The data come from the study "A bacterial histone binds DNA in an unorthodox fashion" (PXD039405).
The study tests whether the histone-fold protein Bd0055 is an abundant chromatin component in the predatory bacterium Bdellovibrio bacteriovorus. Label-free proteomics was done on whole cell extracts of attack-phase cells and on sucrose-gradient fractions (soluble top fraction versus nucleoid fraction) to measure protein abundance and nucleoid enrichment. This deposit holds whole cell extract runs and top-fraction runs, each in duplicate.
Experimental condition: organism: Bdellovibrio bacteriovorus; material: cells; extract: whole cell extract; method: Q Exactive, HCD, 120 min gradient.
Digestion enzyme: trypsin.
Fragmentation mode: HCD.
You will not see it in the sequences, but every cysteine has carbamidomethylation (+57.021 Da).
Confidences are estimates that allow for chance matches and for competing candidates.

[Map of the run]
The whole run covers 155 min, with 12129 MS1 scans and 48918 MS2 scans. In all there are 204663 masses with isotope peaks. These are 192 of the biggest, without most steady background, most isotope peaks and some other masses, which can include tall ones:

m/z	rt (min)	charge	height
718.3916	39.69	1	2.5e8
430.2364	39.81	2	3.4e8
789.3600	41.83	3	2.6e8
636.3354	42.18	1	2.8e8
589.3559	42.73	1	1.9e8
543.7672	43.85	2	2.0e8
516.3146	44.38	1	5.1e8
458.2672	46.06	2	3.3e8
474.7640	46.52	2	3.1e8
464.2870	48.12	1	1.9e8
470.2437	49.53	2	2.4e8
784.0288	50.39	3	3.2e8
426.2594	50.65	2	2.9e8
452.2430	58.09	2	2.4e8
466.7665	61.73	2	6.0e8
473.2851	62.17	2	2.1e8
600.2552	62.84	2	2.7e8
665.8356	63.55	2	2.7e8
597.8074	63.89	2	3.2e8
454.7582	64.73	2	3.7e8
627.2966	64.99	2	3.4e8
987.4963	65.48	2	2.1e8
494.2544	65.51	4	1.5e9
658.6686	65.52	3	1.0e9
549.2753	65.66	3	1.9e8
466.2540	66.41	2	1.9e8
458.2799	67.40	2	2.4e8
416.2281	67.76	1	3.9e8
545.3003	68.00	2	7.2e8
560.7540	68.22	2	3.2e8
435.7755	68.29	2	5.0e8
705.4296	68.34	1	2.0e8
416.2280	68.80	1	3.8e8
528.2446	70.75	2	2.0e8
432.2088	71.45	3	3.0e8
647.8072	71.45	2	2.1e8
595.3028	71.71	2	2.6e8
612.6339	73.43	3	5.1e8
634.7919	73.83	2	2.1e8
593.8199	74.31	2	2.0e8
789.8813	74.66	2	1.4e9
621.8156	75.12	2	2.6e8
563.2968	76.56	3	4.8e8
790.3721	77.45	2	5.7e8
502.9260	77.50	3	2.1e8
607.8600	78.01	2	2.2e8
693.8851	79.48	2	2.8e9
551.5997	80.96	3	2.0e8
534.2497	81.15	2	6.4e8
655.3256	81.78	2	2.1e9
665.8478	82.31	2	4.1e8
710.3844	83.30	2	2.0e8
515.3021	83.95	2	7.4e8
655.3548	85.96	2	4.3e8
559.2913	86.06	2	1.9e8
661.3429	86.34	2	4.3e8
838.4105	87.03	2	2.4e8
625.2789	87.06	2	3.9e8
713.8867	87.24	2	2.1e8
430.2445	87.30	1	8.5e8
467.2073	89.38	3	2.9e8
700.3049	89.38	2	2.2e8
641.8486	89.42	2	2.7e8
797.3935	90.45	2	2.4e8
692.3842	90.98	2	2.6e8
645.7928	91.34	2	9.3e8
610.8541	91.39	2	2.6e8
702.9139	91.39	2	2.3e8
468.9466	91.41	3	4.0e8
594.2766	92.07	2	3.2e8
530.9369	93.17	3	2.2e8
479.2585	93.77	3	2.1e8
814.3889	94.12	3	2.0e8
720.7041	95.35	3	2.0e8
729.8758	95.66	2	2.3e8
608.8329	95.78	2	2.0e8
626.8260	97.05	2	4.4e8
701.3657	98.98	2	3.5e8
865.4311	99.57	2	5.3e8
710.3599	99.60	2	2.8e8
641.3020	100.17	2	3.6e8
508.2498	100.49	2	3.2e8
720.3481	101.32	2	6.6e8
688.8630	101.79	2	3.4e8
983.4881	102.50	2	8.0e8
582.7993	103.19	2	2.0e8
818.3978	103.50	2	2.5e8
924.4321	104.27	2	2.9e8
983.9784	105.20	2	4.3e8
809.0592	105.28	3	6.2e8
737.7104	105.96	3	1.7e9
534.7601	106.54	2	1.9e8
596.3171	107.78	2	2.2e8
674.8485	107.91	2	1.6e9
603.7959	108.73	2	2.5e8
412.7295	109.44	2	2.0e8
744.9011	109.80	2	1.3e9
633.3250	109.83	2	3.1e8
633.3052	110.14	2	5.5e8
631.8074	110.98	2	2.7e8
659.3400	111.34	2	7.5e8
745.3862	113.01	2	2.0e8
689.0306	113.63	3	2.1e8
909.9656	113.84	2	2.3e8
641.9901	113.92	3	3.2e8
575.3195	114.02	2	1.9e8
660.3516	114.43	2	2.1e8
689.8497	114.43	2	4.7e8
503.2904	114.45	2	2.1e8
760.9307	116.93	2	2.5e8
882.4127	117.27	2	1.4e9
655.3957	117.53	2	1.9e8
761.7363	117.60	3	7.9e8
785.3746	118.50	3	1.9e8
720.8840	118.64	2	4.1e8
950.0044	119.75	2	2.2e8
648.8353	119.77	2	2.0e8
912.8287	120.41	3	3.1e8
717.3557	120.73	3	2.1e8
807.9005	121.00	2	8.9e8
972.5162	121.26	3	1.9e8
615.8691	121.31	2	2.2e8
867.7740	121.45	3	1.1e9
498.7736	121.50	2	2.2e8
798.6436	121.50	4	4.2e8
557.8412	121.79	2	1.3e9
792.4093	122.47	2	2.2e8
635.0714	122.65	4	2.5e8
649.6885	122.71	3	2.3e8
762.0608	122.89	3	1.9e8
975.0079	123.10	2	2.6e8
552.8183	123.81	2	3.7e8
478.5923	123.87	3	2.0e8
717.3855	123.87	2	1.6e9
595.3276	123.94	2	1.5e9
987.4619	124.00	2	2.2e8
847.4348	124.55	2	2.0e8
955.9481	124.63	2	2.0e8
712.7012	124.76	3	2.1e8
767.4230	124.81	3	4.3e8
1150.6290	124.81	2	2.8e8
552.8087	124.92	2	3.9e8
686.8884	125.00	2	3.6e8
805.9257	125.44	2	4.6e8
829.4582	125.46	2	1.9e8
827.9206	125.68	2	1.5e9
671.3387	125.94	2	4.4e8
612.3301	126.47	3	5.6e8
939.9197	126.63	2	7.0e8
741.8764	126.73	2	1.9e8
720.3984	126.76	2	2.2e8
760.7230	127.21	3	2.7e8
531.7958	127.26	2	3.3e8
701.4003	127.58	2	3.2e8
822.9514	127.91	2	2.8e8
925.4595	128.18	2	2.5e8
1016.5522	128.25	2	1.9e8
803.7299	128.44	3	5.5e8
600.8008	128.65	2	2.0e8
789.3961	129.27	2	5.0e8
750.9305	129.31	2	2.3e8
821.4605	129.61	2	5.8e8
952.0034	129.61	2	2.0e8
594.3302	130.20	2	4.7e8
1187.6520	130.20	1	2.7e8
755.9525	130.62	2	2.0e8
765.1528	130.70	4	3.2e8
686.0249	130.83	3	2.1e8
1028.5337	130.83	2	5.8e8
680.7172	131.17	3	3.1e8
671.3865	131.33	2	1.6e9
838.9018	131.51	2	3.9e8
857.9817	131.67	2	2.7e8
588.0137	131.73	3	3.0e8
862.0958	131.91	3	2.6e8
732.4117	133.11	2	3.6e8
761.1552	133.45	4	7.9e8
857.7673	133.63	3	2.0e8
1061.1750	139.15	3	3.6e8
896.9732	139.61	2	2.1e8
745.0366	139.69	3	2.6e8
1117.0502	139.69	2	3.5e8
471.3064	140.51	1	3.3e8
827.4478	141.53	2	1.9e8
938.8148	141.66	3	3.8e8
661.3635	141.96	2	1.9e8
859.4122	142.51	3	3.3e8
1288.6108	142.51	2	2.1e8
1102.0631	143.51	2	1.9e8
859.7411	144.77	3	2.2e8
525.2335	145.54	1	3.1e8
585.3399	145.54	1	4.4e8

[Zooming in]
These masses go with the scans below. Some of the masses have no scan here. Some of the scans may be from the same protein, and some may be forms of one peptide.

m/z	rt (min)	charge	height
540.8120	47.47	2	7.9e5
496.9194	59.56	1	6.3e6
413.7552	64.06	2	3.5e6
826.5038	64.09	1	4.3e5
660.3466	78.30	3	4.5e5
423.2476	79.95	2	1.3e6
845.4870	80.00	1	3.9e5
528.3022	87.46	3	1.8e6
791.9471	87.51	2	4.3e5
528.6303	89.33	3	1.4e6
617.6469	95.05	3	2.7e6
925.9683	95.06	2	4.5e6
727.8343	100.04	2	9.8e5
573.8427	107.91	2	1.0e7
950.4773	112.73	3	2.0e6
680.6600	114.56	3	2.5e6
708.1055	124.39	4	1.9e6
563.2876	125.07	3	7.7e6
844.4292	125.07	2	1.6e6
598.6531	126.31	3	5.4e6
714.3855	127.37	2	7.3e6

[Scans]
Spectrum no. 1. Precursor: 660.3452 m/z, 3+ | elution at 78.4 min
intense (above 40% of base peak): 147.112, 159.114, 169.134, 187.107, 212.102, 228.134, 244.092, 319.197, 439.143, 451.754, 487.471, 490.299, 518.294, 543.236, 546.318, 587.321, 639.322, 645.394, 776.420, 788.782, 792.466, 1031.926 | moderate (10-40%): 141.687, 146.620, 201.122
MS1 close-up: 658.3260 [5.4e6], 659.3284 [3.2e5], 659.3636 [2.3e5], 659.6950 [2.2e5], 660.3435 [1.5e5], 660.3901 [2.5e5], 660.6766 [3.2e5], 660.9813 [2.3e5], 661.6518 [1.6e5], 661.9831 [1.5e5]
Fragment ions:
y1+: 147.112
y2-NH3+: 201.122
y3+: 319.197
y8-H2O++: 451.754
b4+: 490.299
y5+: 546.318
b5-NH3+: 587.321
y6+: 645.394
y7+: 792.466
Plausible peptides:
* KVVYNPNEDQFVQVTAK	probable
From: Isoleucine--tRNA ligase (ileS, Q6MKX0)

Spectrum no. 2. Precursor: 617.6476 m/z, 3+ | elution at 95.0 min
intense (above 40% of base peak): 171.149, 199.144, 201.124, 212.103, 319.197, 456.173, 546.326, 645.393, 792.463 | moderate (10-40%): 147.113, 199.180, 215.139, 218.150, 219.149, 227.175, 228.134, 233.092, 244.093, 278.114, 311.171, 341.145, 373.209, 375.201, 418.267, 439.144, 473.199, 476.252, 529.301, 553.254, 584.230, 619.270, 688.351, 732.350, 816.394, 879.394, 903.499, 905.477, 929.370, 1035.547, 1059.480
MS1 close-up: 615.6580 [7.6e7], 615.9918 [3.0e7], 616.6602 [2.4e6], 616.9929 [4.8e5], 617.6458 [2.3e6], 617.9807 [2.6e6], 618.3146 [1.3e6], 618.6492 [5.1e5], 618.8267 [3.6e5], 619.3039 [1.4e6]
Compared with scan 1, the neutral mass is about 128.09 Da lighter. Shared peaks include that scan's y1+, y3+, y5+, y6+ and y7+.
Fragment ions:
y1+: 147.113
a2+: 171.149
b2+: 199.144
y2-NH3+: 201.124
internal NP: 212.103
y2+: 218.150
internal VQ: 228.134
internal NE: 244.093
internal YN: 278.114
y3+: 319.197
internal PNE: 341.145
internal QFV: 375.201
y4+: 418.267
internal PNED: 456.173
b4+: 476.252
y5-NH3+: 529.301
y5+: 546.326
internal PNEDQ: 584.230
y6+: 645.393
y12++: 688.351
y7+: 792.463
b7+: 816.394
y8-NH3+: 903.499
y9+: 1035.547
b9+: 1059.480
Plausible peptides:
* VVYNPNEDQFVQVTAK	secure
From: Isoleucine--tRNA ligase (ileS, Q6MKX0)

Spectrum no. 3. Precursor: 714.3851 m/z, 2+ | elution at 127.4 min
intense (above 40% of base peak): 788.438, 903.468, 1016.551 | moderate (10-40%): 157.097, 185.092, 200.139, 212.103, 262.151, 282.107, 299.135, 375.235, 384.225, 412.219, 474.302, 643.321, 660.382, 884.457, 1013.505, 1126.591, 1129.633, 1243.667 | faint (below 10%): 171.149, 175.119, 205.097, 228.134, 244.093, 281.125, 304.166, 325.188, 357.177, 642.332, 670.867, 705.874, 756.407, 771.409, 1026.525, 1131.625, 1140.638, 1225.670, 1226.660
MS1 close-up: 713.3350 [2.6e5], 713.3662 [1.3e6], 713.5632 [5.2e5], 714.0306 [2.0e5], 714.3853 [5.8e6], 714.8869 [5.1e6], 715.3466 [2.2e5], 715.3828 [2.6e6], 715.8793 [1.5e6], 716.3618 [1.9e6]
Fragment ions:
a2+: 157.097
y1+: 175.119
b2+: 185.092
internal NI-CO: 200.139
internal PN: 212.103
internal NI: 228.134
internal DQ: 244.093
y2+: 262.151
b3-H2O+: 281.125
b3-NH3+: 282.107
b3+: 299.135
internal PNI: 325.188
internal LDQ: 357.177
y3+: 375.235
a4+: 384.225
b4+: 412.219
y4+: 474.302
y5+: 660.382
y11++: 670.867
prec-NH3++: 705.874
y6-NH3+: 771.409
y6+: 788.438
y7+: 903.468
y8+: 1016.551
y9+: 1129.633
y10-H2O+: 1225.670
y10-NH3+: 1226.660
y10+: 1243.667
Plausible peptides:
* SPNILDQWVLSR	secure
From: Isoleucine--tRNA ligase (ileS, Q6MKX0)
Likely co-fragmented peptide: FGVLEQISFAYR, 2+, precursor 715.38. Ions: b2+ 205.097, b3+ 304.166, y5+ 643.321, y6+ 756.407, y7+ 884.457, y8+ 1013.505, y9+ 1126.591

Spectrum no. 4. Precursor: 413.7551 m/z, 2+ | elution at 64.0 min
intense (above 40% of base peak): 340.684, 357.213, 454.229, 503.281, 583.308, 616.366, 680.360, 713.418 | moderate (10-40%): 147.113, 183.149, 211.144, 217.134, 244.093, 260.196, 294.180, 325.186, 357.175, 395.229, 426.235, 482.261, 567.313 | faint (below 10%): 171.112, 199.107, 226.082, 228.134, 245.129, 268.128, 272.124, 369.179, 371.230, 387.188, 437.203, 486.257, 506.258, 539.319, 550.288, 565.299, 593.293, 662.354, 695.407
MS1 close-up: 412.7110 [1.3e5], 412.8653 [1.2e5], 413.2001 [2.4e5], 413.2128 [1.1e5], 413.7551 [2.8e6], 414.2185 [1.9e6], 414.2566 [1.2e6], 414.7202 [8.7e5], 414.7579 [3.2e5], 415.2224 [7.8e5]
Fragment ions:
y1+: 147.113
a2+: 183.149
b2+: 211.144
internal NE-H2O: 226.082
internal LN: 228.134
internal NE: 244.093
y2+: 260.196
internal PLN: 325.186
internal LNE: 357.175
y6++: 357.213
y3-H2O+: 371.230
internal PLNE: 454.229
y4-NH3+: 486.257
y4+: 503.281
a5+: 539.319
b5-NH3+: 550.288
b5+: 567.313
y5+: 616.366
y6-H2O+: 695.407
y6+: 713.418
Plausible peptides:
* IPLNEIK	secure
From: Isoleucine--tRNA ligase (ileS, Q6MKX0) (or a close relative)
Likely co-fragmented peptide: FPTSTFK, 2+, precursor 414.22. Ions: b2+ 245.129, y2+ 294.180, y3+ 395.229, y4+ 482.261, y5+ 583.308, y6+ 680.360

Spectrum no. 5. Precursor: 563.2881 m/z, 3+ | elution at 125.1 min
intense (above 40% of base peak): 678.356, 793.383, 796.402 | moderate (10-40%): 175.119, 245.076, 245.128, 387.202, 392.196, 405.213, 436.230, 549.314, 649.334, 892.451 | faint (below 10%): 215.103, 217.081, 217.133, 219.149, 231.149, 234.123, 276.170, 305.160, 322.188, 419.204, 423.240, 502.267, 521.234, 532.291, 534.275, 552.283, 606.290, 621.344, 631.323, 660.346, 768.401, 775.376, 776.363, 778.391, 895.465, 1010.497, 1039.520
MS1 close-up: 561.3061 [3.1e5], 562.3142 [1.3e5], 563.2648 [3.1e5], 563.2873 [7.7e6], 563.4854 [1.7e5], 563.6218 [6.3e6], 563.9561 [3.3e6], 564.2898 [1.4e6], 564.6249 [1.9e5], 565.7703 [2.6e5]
Fragment ions:
y1+: 175.119
internal VD: 215.103
internal DE-CO: 217.081
internal PF-CO: 217.133
internal DE: 245.076
internal PF: 245.128
b2+: 276.170
y2-NH3+: 305.160
y2+: 322.188
b3-H2O+: 387.202
internal PFF: 392.196
b3+: 405.213
y3-NH3+: 419.204
y3+: 436.230
b4+: 502.267
y4-NH3+: 532.291
y4+: 549.314
internal PFFVD: 606.290
b5-H2O+: 631.323
b5+: 649.334
y5-H2O+: 660.346
y5+: 678.356
y6-H2O+: 775.376
y6-NH3+: 776.363
b6-H2O+: 778.391
y6+: 793.383
b6+: 796.402
y7+: 892.451
b7+: 895.465
b8+: 1010.497
y8+: 1039.520
Plausible peptides:
* KFEPFFVDELNFR	secure
From: Isoleucine--tRNA ligase (ileS, Q6MKX0)

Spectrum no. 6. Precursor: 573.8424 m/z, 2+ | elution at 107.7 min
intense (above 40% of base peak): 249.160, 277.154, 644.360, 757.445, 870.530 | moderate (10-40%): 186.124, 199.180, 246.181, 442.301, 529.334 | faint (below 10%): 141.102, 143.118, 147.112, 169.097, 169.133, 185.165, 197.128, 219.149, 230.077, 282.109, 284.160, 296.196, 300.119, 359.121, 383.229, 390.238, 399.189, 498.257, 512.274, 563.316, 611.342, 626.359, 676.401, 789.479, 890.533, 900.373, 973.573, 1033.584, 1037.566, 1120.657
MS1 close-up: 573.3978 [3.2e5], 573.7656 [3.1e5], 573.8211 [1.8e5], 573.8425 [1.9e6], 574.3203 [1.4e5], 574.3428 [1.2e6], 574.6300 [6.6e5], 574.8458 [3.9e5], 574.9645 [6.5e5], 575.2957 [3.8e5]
Fragment ions:
y1+: 147.112
internal PV-CO: 169.133
internal PV: 197.128
y2+: 246.181
a2+: 249.160
b2+: 277.154
internal DSP-H2O: 282.109
internal SPV: 284.160
internal PVV: 296.196
internal DSP: 300.119
internal SPVV: 383.229
b3+: 390.238
internal DSPV: 399.189
y4+: 442.301
y5+: 529.334
y6+: 644.360
y7+: 757.445
y8+: 870.530
y9+: 1033.584
Plausible peptides:
* LYLIDSPVVK	secure
From: Isoleucine--tRNA ligase (ileS, Q6MKX0)

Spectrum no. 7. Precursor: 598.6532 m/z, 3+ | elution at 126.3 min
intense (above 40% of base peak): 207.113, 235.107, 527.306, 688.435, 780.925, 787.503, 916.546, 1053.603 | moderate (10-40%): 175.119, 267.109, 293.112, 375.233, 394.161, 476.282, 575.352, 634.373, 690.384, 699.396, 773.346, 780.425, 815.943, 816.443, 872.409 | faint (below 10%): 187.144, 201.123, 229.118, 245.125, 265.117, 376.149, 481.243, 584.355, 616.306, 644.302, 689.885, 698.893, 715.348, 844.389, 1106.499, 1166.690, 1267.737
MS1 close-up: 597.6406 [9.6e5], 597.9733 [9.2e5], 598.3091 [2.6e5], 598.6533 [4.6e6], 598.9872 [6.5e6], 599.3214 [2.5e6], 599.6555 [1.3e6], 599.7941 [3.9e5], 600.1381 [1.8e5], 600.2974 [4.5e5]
Fragment ions:
y1+: 175.119
internal VT: 201.123
a2+: 207.113
internal EV: 229.118
b2+: 235.107
y2-NH3+: 245.125
internal YE-CO: 265.117
internal HE: 267.109
internal YE: 293.112
y3+: 375.233
internal YET-H2O: 376.149
internal YET: 394.161
y4+: 476.282
internal ETLH: 481.243
y9++: 527.306
y5+: 575.352
y11++: 634.373
y6+: 688.435
y12-H2O++: 689.885
y12-NH3++: 690.384
y12++: 698.893
y12++ isotope: 699.396
y13++: 780.425
y13++ isotope: 780.925
y7+: 787.503
y14++: 815.943
y14++ isotope: 816.443
y8+: 916.546
y9+: 1053.603
y10+: 1166.690
y11+: 1267.737
Plausible peptides:
* YAYETLHEVLVTLSR	secure
From: Isoleucine--tRNA ligase (ileS, Q6MKX0)

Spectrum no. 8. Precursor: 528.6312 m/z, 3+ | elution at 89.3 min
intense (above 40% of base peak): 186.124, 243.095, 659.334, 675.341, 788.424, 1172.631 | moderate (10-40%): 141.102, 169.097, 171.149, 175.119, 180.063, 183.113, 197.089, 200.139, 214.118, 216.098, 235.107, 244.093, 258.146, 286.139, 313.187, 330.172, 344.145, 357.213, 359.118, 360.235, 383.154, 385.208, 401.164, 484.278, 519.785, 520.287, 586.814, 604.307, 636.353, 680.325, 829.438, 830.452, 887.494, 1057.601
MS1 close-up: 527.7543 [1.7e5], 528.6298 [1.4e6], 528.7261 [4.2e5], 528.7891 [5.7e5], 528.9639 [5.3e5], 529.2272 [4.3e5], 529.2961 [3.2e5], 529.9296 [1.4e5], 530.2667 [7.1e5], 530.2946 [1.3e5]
Fragment ions:
a2+: 186.124
b2-NH3+: 197.089
b2+: 214.118
internal N[+0.9840]GL: 286.139
b3+: 313.187
y3+: 360.235
internal VN[+0.9840]GL: 385.208
y11++: 586.814
y5+: 604.307
y12++: 636.353
y6+: 675.341
y7+: 788.424
y8+: 887.494
y10+: 1057.601
y11+: 1172.631
Plausible peptides:
* NVVVN[+0.9840]GLVLAEDGRK	secure
From: Isoleucine--tRNA ligase (ileS, Q6MKX0)

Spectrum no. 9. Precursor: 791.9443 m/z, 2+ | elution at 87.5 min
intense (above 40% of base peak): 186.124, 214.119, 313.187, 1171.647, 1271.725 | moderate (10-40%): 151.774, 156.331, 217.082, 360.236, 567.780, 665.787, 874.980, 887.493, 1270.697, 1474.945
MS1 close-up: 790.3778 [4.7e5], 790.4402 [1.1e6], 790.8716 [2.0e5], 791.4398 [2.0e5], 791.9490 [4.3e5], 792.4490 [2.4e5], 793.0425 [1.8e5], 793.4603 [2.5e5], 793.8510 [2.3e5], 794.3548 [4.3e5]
Compared with scan 8, this peptide measures about 1.00 Da lighter. The peaks in common include that scan's b2+, b3+, y3+ and y8+. Moved by the same mass: that scan's y11+ to 1171.647.
Fragment ions:
a2+: 186.124
b2+: 214.119
b3+: 313.187
y3+: 360.236
y8+: 887.493
y11+: 1171.647
Plausible peptides:
* NVVVNGLVLAEDGRK	probable
From: Isoleucine--tRNA ligase (ileS, Q6MKX0)

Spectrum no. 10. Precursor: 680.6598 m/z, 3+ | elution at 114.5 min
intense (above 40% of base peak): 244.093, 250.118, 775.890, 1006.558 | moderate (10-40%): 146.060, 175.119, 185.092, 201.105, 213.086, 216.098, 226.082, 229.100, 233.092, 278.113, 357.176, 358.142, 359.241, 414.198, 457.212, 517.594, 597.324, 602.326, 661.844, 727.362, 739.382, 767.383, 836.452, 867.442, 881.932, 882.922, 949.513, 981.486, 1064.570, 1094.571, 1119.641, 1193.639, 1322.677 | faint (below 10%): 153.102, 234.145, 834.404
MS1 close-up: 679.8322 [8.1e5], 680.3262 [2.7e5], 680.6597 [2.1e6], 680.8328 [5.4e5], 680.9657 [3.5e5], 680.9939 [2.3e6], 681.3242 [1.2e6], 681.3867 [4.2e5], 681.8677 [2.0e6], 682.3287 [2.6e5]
Fragment ions:
y1+: 175.119
internal PD-CO: 185.092
internal PM-CO: 201.105
internal PD: 213.086
internal PM: 229.100
internal GAD: 244.093
a2+: 250.118
b2+: 278.113
b3-NH3+: 358.142
y3+: 359.241
internal PMEV: 457.212
y11++: 597.324
y6+: 602.326
y12++: 661.844
y13++: 727.362
y7+: 739.382
y14-NH3++: 767.383
y14++: 775.890
y8+: 867.442
y16++: 881.932
y9+: 981.486
y10+: 1094.571
y11+: 1193.639
y12+: 1322.677
Plausible peptides:
* NYPDPMEVLNQHGADALR	secure
From: Isoleucine--tRNA ligase (ileS, Q6MKX0)

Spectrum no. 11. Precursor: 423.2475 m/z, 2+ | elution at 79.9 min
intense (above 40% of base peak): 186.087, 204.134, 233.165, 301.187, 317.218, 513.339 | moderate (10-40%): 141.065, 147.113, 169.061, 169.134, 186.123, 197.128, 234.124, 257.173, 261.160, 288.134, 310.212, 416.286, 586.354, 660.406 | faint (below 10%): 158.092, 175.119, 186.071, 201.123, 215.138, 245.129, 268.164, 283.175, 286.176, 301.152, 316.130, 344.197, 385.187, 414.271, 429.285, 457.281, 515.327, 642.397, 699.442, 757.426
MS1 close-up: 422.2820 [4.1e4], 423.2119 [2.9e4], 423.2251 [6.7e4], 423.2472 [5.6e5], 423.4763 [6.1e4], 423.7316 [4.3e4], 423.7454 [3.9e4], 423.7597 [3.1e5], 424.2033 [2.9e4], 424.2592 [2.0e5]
Fragment ions:
y1+: 147.113
a2+: 158.092
b2-NH3+: 169.061
internal PV-CO: 169.134
b2+: 186.087
y2-H2O+: 186.123
internal PV: 197.128
y2+: 204.134
internal FP: 245.129
y5++: 257.173
internal PVL: 310.212
b3-NH3+: 316.130
y3+: 317.218
internal FPV: 344.197
y4+: 416.286
internal FPVL: 457.281
y5+: 513.339
y6+: 660.406
y7-NH3+: 757.426
Plausible peptides:
* ANFPVLGK	secure
From: Isoleucine--tRNA ligase (ileS, Q6MKX0)
Likely co-fragmented peptide: FLATLPGK, 2+, precursor 423.76. Ions: b2+ 261.160, y3+ 301.187, y4+ 414.271, y6+ 586.354, y7+ 699.442

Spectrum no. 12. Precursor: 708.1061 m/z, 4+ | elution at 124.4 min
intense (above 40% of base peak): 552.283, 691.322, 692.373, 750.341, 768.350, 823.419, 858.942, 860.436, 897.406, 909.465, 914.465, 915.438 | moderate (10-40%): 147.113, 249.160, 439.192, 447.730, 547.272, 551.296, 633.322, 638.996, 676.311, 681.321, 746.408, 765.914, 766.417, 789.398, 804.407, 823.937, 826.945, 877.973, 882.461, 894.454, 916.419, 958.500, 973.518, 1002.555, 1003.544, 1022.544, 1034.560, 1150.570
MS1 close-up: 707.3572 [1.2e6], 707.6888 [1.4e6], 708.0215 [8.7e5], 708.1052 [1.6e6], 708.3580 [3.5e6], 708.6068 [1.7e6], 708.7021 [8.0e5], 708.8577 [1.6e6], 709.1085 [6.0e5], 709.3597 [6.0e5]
Fragment ions:
y1+: 147.113
b4+: 439.192
b5+: 552.283
y17+++: 638.996
b6+: 681.321
b14++: 750.341
y13++: 765.914
y13++ isotope: 766.417
b7+: 768.350
y14++: 823.419
y15-CH4SO++: 826.945
y15++: 858.942
b8-H2O+: 897.406
y16++: 909.465
y8+: 914.465
b8+: 915.438
y18-H2O++: 1022.544
Plausible peptides:
* DSVHLESFPTADLSM[+15.9949]LRPELEEAVK	secure
From: Isoleucine--tRNA ligase (ileS, Q6MKX0)

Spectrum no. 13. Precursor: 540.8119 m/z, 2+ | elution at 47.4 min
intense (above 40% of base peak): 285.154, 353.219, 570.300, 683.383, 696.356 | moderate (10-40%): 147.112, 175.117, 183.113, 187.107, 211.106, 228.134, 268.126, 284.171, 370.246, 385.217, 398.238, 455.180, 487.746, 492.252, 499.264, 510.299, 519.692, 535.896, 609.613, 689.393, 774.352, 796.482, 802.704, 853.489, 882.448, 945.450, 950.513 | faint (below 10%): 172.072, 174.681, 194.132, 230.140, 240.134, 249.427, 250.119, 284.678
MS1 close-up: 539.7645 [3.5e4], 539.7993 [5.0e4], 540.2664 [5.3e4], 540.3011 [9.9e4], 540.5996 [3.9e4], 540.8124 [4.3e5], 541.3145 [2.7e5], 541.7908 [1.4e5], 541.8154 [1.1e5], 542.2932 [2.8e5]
Fragment ions:
y1+: 147.112
internal NG: 172.072
b2-NH3+: 211.106
b2+: 228.134
b3-NH3+: 268.126
y2+: 284.171
b3+: 285.154
a4+: 370.246
y3+: 385.217
b4+: 398.238
y4+: 499.264
y5+: 570.300
y6+: 683.383
y7+: 796.482
y8+: 853.489
y9-NH3+: 950.513
Plausible peptides:
* LNGLIANTHK	secure
From: Isoleucine--tRNA ligase (ileS, Q6MKX0)

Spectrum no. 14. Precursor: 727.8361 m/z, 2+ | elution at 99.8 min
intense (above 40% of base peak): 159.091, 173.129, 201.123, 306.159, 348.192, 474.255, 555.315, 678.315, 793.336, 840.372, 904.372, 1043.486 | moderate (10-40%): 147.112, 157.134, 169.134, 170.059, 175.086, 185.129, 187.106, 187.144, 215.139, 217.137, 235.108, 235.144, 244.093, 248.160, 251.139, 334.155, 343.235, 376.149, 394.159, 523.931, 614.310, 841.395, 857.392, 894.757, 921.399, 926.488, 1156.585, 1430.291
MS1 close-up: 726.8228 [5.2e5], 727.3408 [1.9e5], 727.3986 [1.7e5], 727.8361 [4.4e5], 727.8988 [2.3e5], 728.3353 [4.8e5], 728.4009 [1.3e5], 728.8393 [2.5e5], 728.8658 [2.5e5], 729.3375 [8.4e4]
Fragment ions:
y1+: 147.112
imm W: 159.091
a2+: 173.129
b2+: 201.123
internal QD: 244.093
y2+: 248.160
internal FW-CO: 306.159
internal FW: 334.155
b3+: 348.192
y4+: 474.255
y6-CH4SO+: 614.310
y6+: 678.315
y7+: 793.336
y8-NH3+: 904.372
y8+: 921.399
Plausible peptides:
* SLFWQDGM[+15.9949]PETK	secure
From: Isoleucine--tRNA ligase (ileS, Q6MKX0)

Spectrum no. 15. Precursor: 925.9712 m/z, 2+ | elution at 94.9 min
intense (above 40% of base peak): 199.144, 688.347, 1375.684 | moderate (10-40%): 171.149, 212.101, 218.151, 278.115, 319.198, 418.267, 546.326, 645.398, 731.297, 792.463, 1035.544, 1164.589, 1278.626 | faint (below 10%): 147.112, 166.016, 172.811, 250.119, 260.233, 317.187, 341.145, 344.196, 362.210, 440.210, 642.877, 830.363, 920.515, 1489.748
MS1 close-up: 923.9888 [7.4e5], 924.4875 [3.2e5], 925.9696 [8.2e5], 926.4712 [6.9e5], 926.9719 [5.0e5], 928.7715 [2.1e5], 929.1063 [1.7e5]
The same neutral mass as scan 2, at another charge and at about the same time. The peaks in common include scan 2's y2+, y3+, y4+, y5+, y6+, y7+, y9+ and y12++.
Fragment ions:
y1+: 147.112
a2+: 171.149
b2+: 199.144
internal NP: 212.101
y2+: 218.151
internal YN-CO: 250.119
internal YN: 278.115
y3+: 319.198
internal PNE: 341.145
b3-H2O+: 344.196
b3+: 362.210
y4+: 418.267
y5+: 546.326
y6+: 645.398
y12++: 688.347
internal PNEDQF: 731.297
y7+: 792.463
y8+: 920.515
y9+: 1035.544
y10+: 1164.589
y11+: 1278.626
y12+: 1375.684
y13+: 1489.748
Plausible peptides:
* VVYNPNEDQFVQVTAK	secure
From: Isoleucine--tRNA ligase (ileS, Q6MKX0)

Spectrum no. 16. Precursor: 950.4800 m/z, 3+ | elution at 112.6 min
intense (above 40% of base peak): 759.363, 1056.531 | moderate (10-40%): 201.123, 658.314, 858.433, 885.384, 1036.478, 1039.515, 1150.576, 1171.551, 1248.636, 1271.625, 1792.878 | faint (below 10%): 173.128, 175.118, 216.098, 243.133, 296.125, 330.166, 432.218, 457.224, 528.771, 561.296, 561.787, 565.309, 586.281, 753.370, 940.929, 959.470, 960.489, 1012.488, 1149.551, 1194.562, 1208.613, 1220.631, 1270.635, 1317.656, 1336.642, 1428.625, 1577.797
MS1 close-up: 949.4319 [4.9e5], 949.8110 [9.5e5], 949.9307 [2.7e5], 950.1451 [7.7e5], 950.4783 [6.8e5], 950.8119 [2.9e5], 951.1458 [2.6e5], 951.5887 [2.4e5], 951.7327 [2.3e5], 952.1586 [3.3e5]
Fragment ions:
internal LS-CO: 173.128
y1+: 175.118
internal LS: 201.123
internal IE: 243.133
internal SIE: 330.166
y3+: 432.218
y9++: 528.771
y10++: 586.281
y5+: 658.314
y6+: 759.363
y7+: 858.433
y8+: 959.470
b10+: 1036.478
y9-NH3+: 1039.515
y9+: 1056.531
b11+: 1149.551
y10+: 1171.551
b23++: 1208.613
a12+: 1220.631
b12+: 1248.636
y11+: 1270.635
b13-H2O+: 1317.656
b15+: 1577.797
Plausible peptides:
* GDNANLSVHQIVSIEVDPTVTPEQER isolated at M+2	probable
From: Isoleucine--tRNA ligase (ileS, Q6MKX0)

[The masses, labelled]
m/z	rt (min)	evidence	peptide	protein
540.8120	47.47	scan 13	LNGLIANTHK	ileS
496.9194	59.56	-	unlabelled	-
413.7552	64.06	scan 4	IPLNEIK	ileS (or a close relative)
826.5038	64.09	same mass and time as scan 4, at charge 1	IPLNEIK	ileS (or a close relative)
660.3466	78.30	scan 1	KVVYNPNEDQFVQVTAK	ileS
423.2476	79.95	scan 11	ANFPVLGK	ileS
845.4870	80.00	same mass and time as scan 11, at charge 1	ANFPVLGK	ileS
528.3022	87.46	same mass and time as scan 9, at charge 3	NVVVNGLVLAEDGRK	ileS
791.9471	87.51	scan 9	NVVVNGLVLAEDGRK	ileS
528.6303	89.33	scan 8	NVVVN[+0.9840]GLVLAEDGRK	ileS
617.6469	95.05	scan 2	VVYNPNEDQFVQVTAK	ileS
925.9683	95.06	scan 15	VVYNPNEDQFVQVTAK	ileS
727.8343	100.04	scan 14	SLFWQDGM[+15.9949]PETK	ileS
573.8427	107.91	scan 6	LYLIDSPVVK	ileS
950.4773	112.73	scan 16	GDNANLSVHQIVSIEVDPTVTPEQER isolated at M+2	ileS
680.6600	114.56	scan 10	NYPDPMEVLNQHGADALR	ileS
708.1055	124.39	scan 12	DSVHLESFPTADLSM[+15.9949]LRPELEEAVK	ileS
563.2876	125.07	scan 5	KFEPFFVDELNFR	ileS
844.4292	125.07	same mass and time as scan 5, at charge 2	KFEPFFVDELNFR	ileS
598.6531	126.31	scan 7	YAYETLHEVLVTLSR	ileS
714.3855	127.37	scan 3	SPNILDQWVLSR	ileS

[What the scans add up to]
- Scans 1, 2, 3, 4, 5, 6, 7, 8, 9, 10, 11, 12, 13, 14, 15 and 16: 14 peptides of Isoleucine--tRNA ligase (ileS, Q6MKX0). These scans cover residues 589-603, 610-637, 684-705, 736-747, 749-763, 789-813, 835-841, 855-892 and 942-967 of its 1056 residues. 1 of the peptides could also come from a close relative.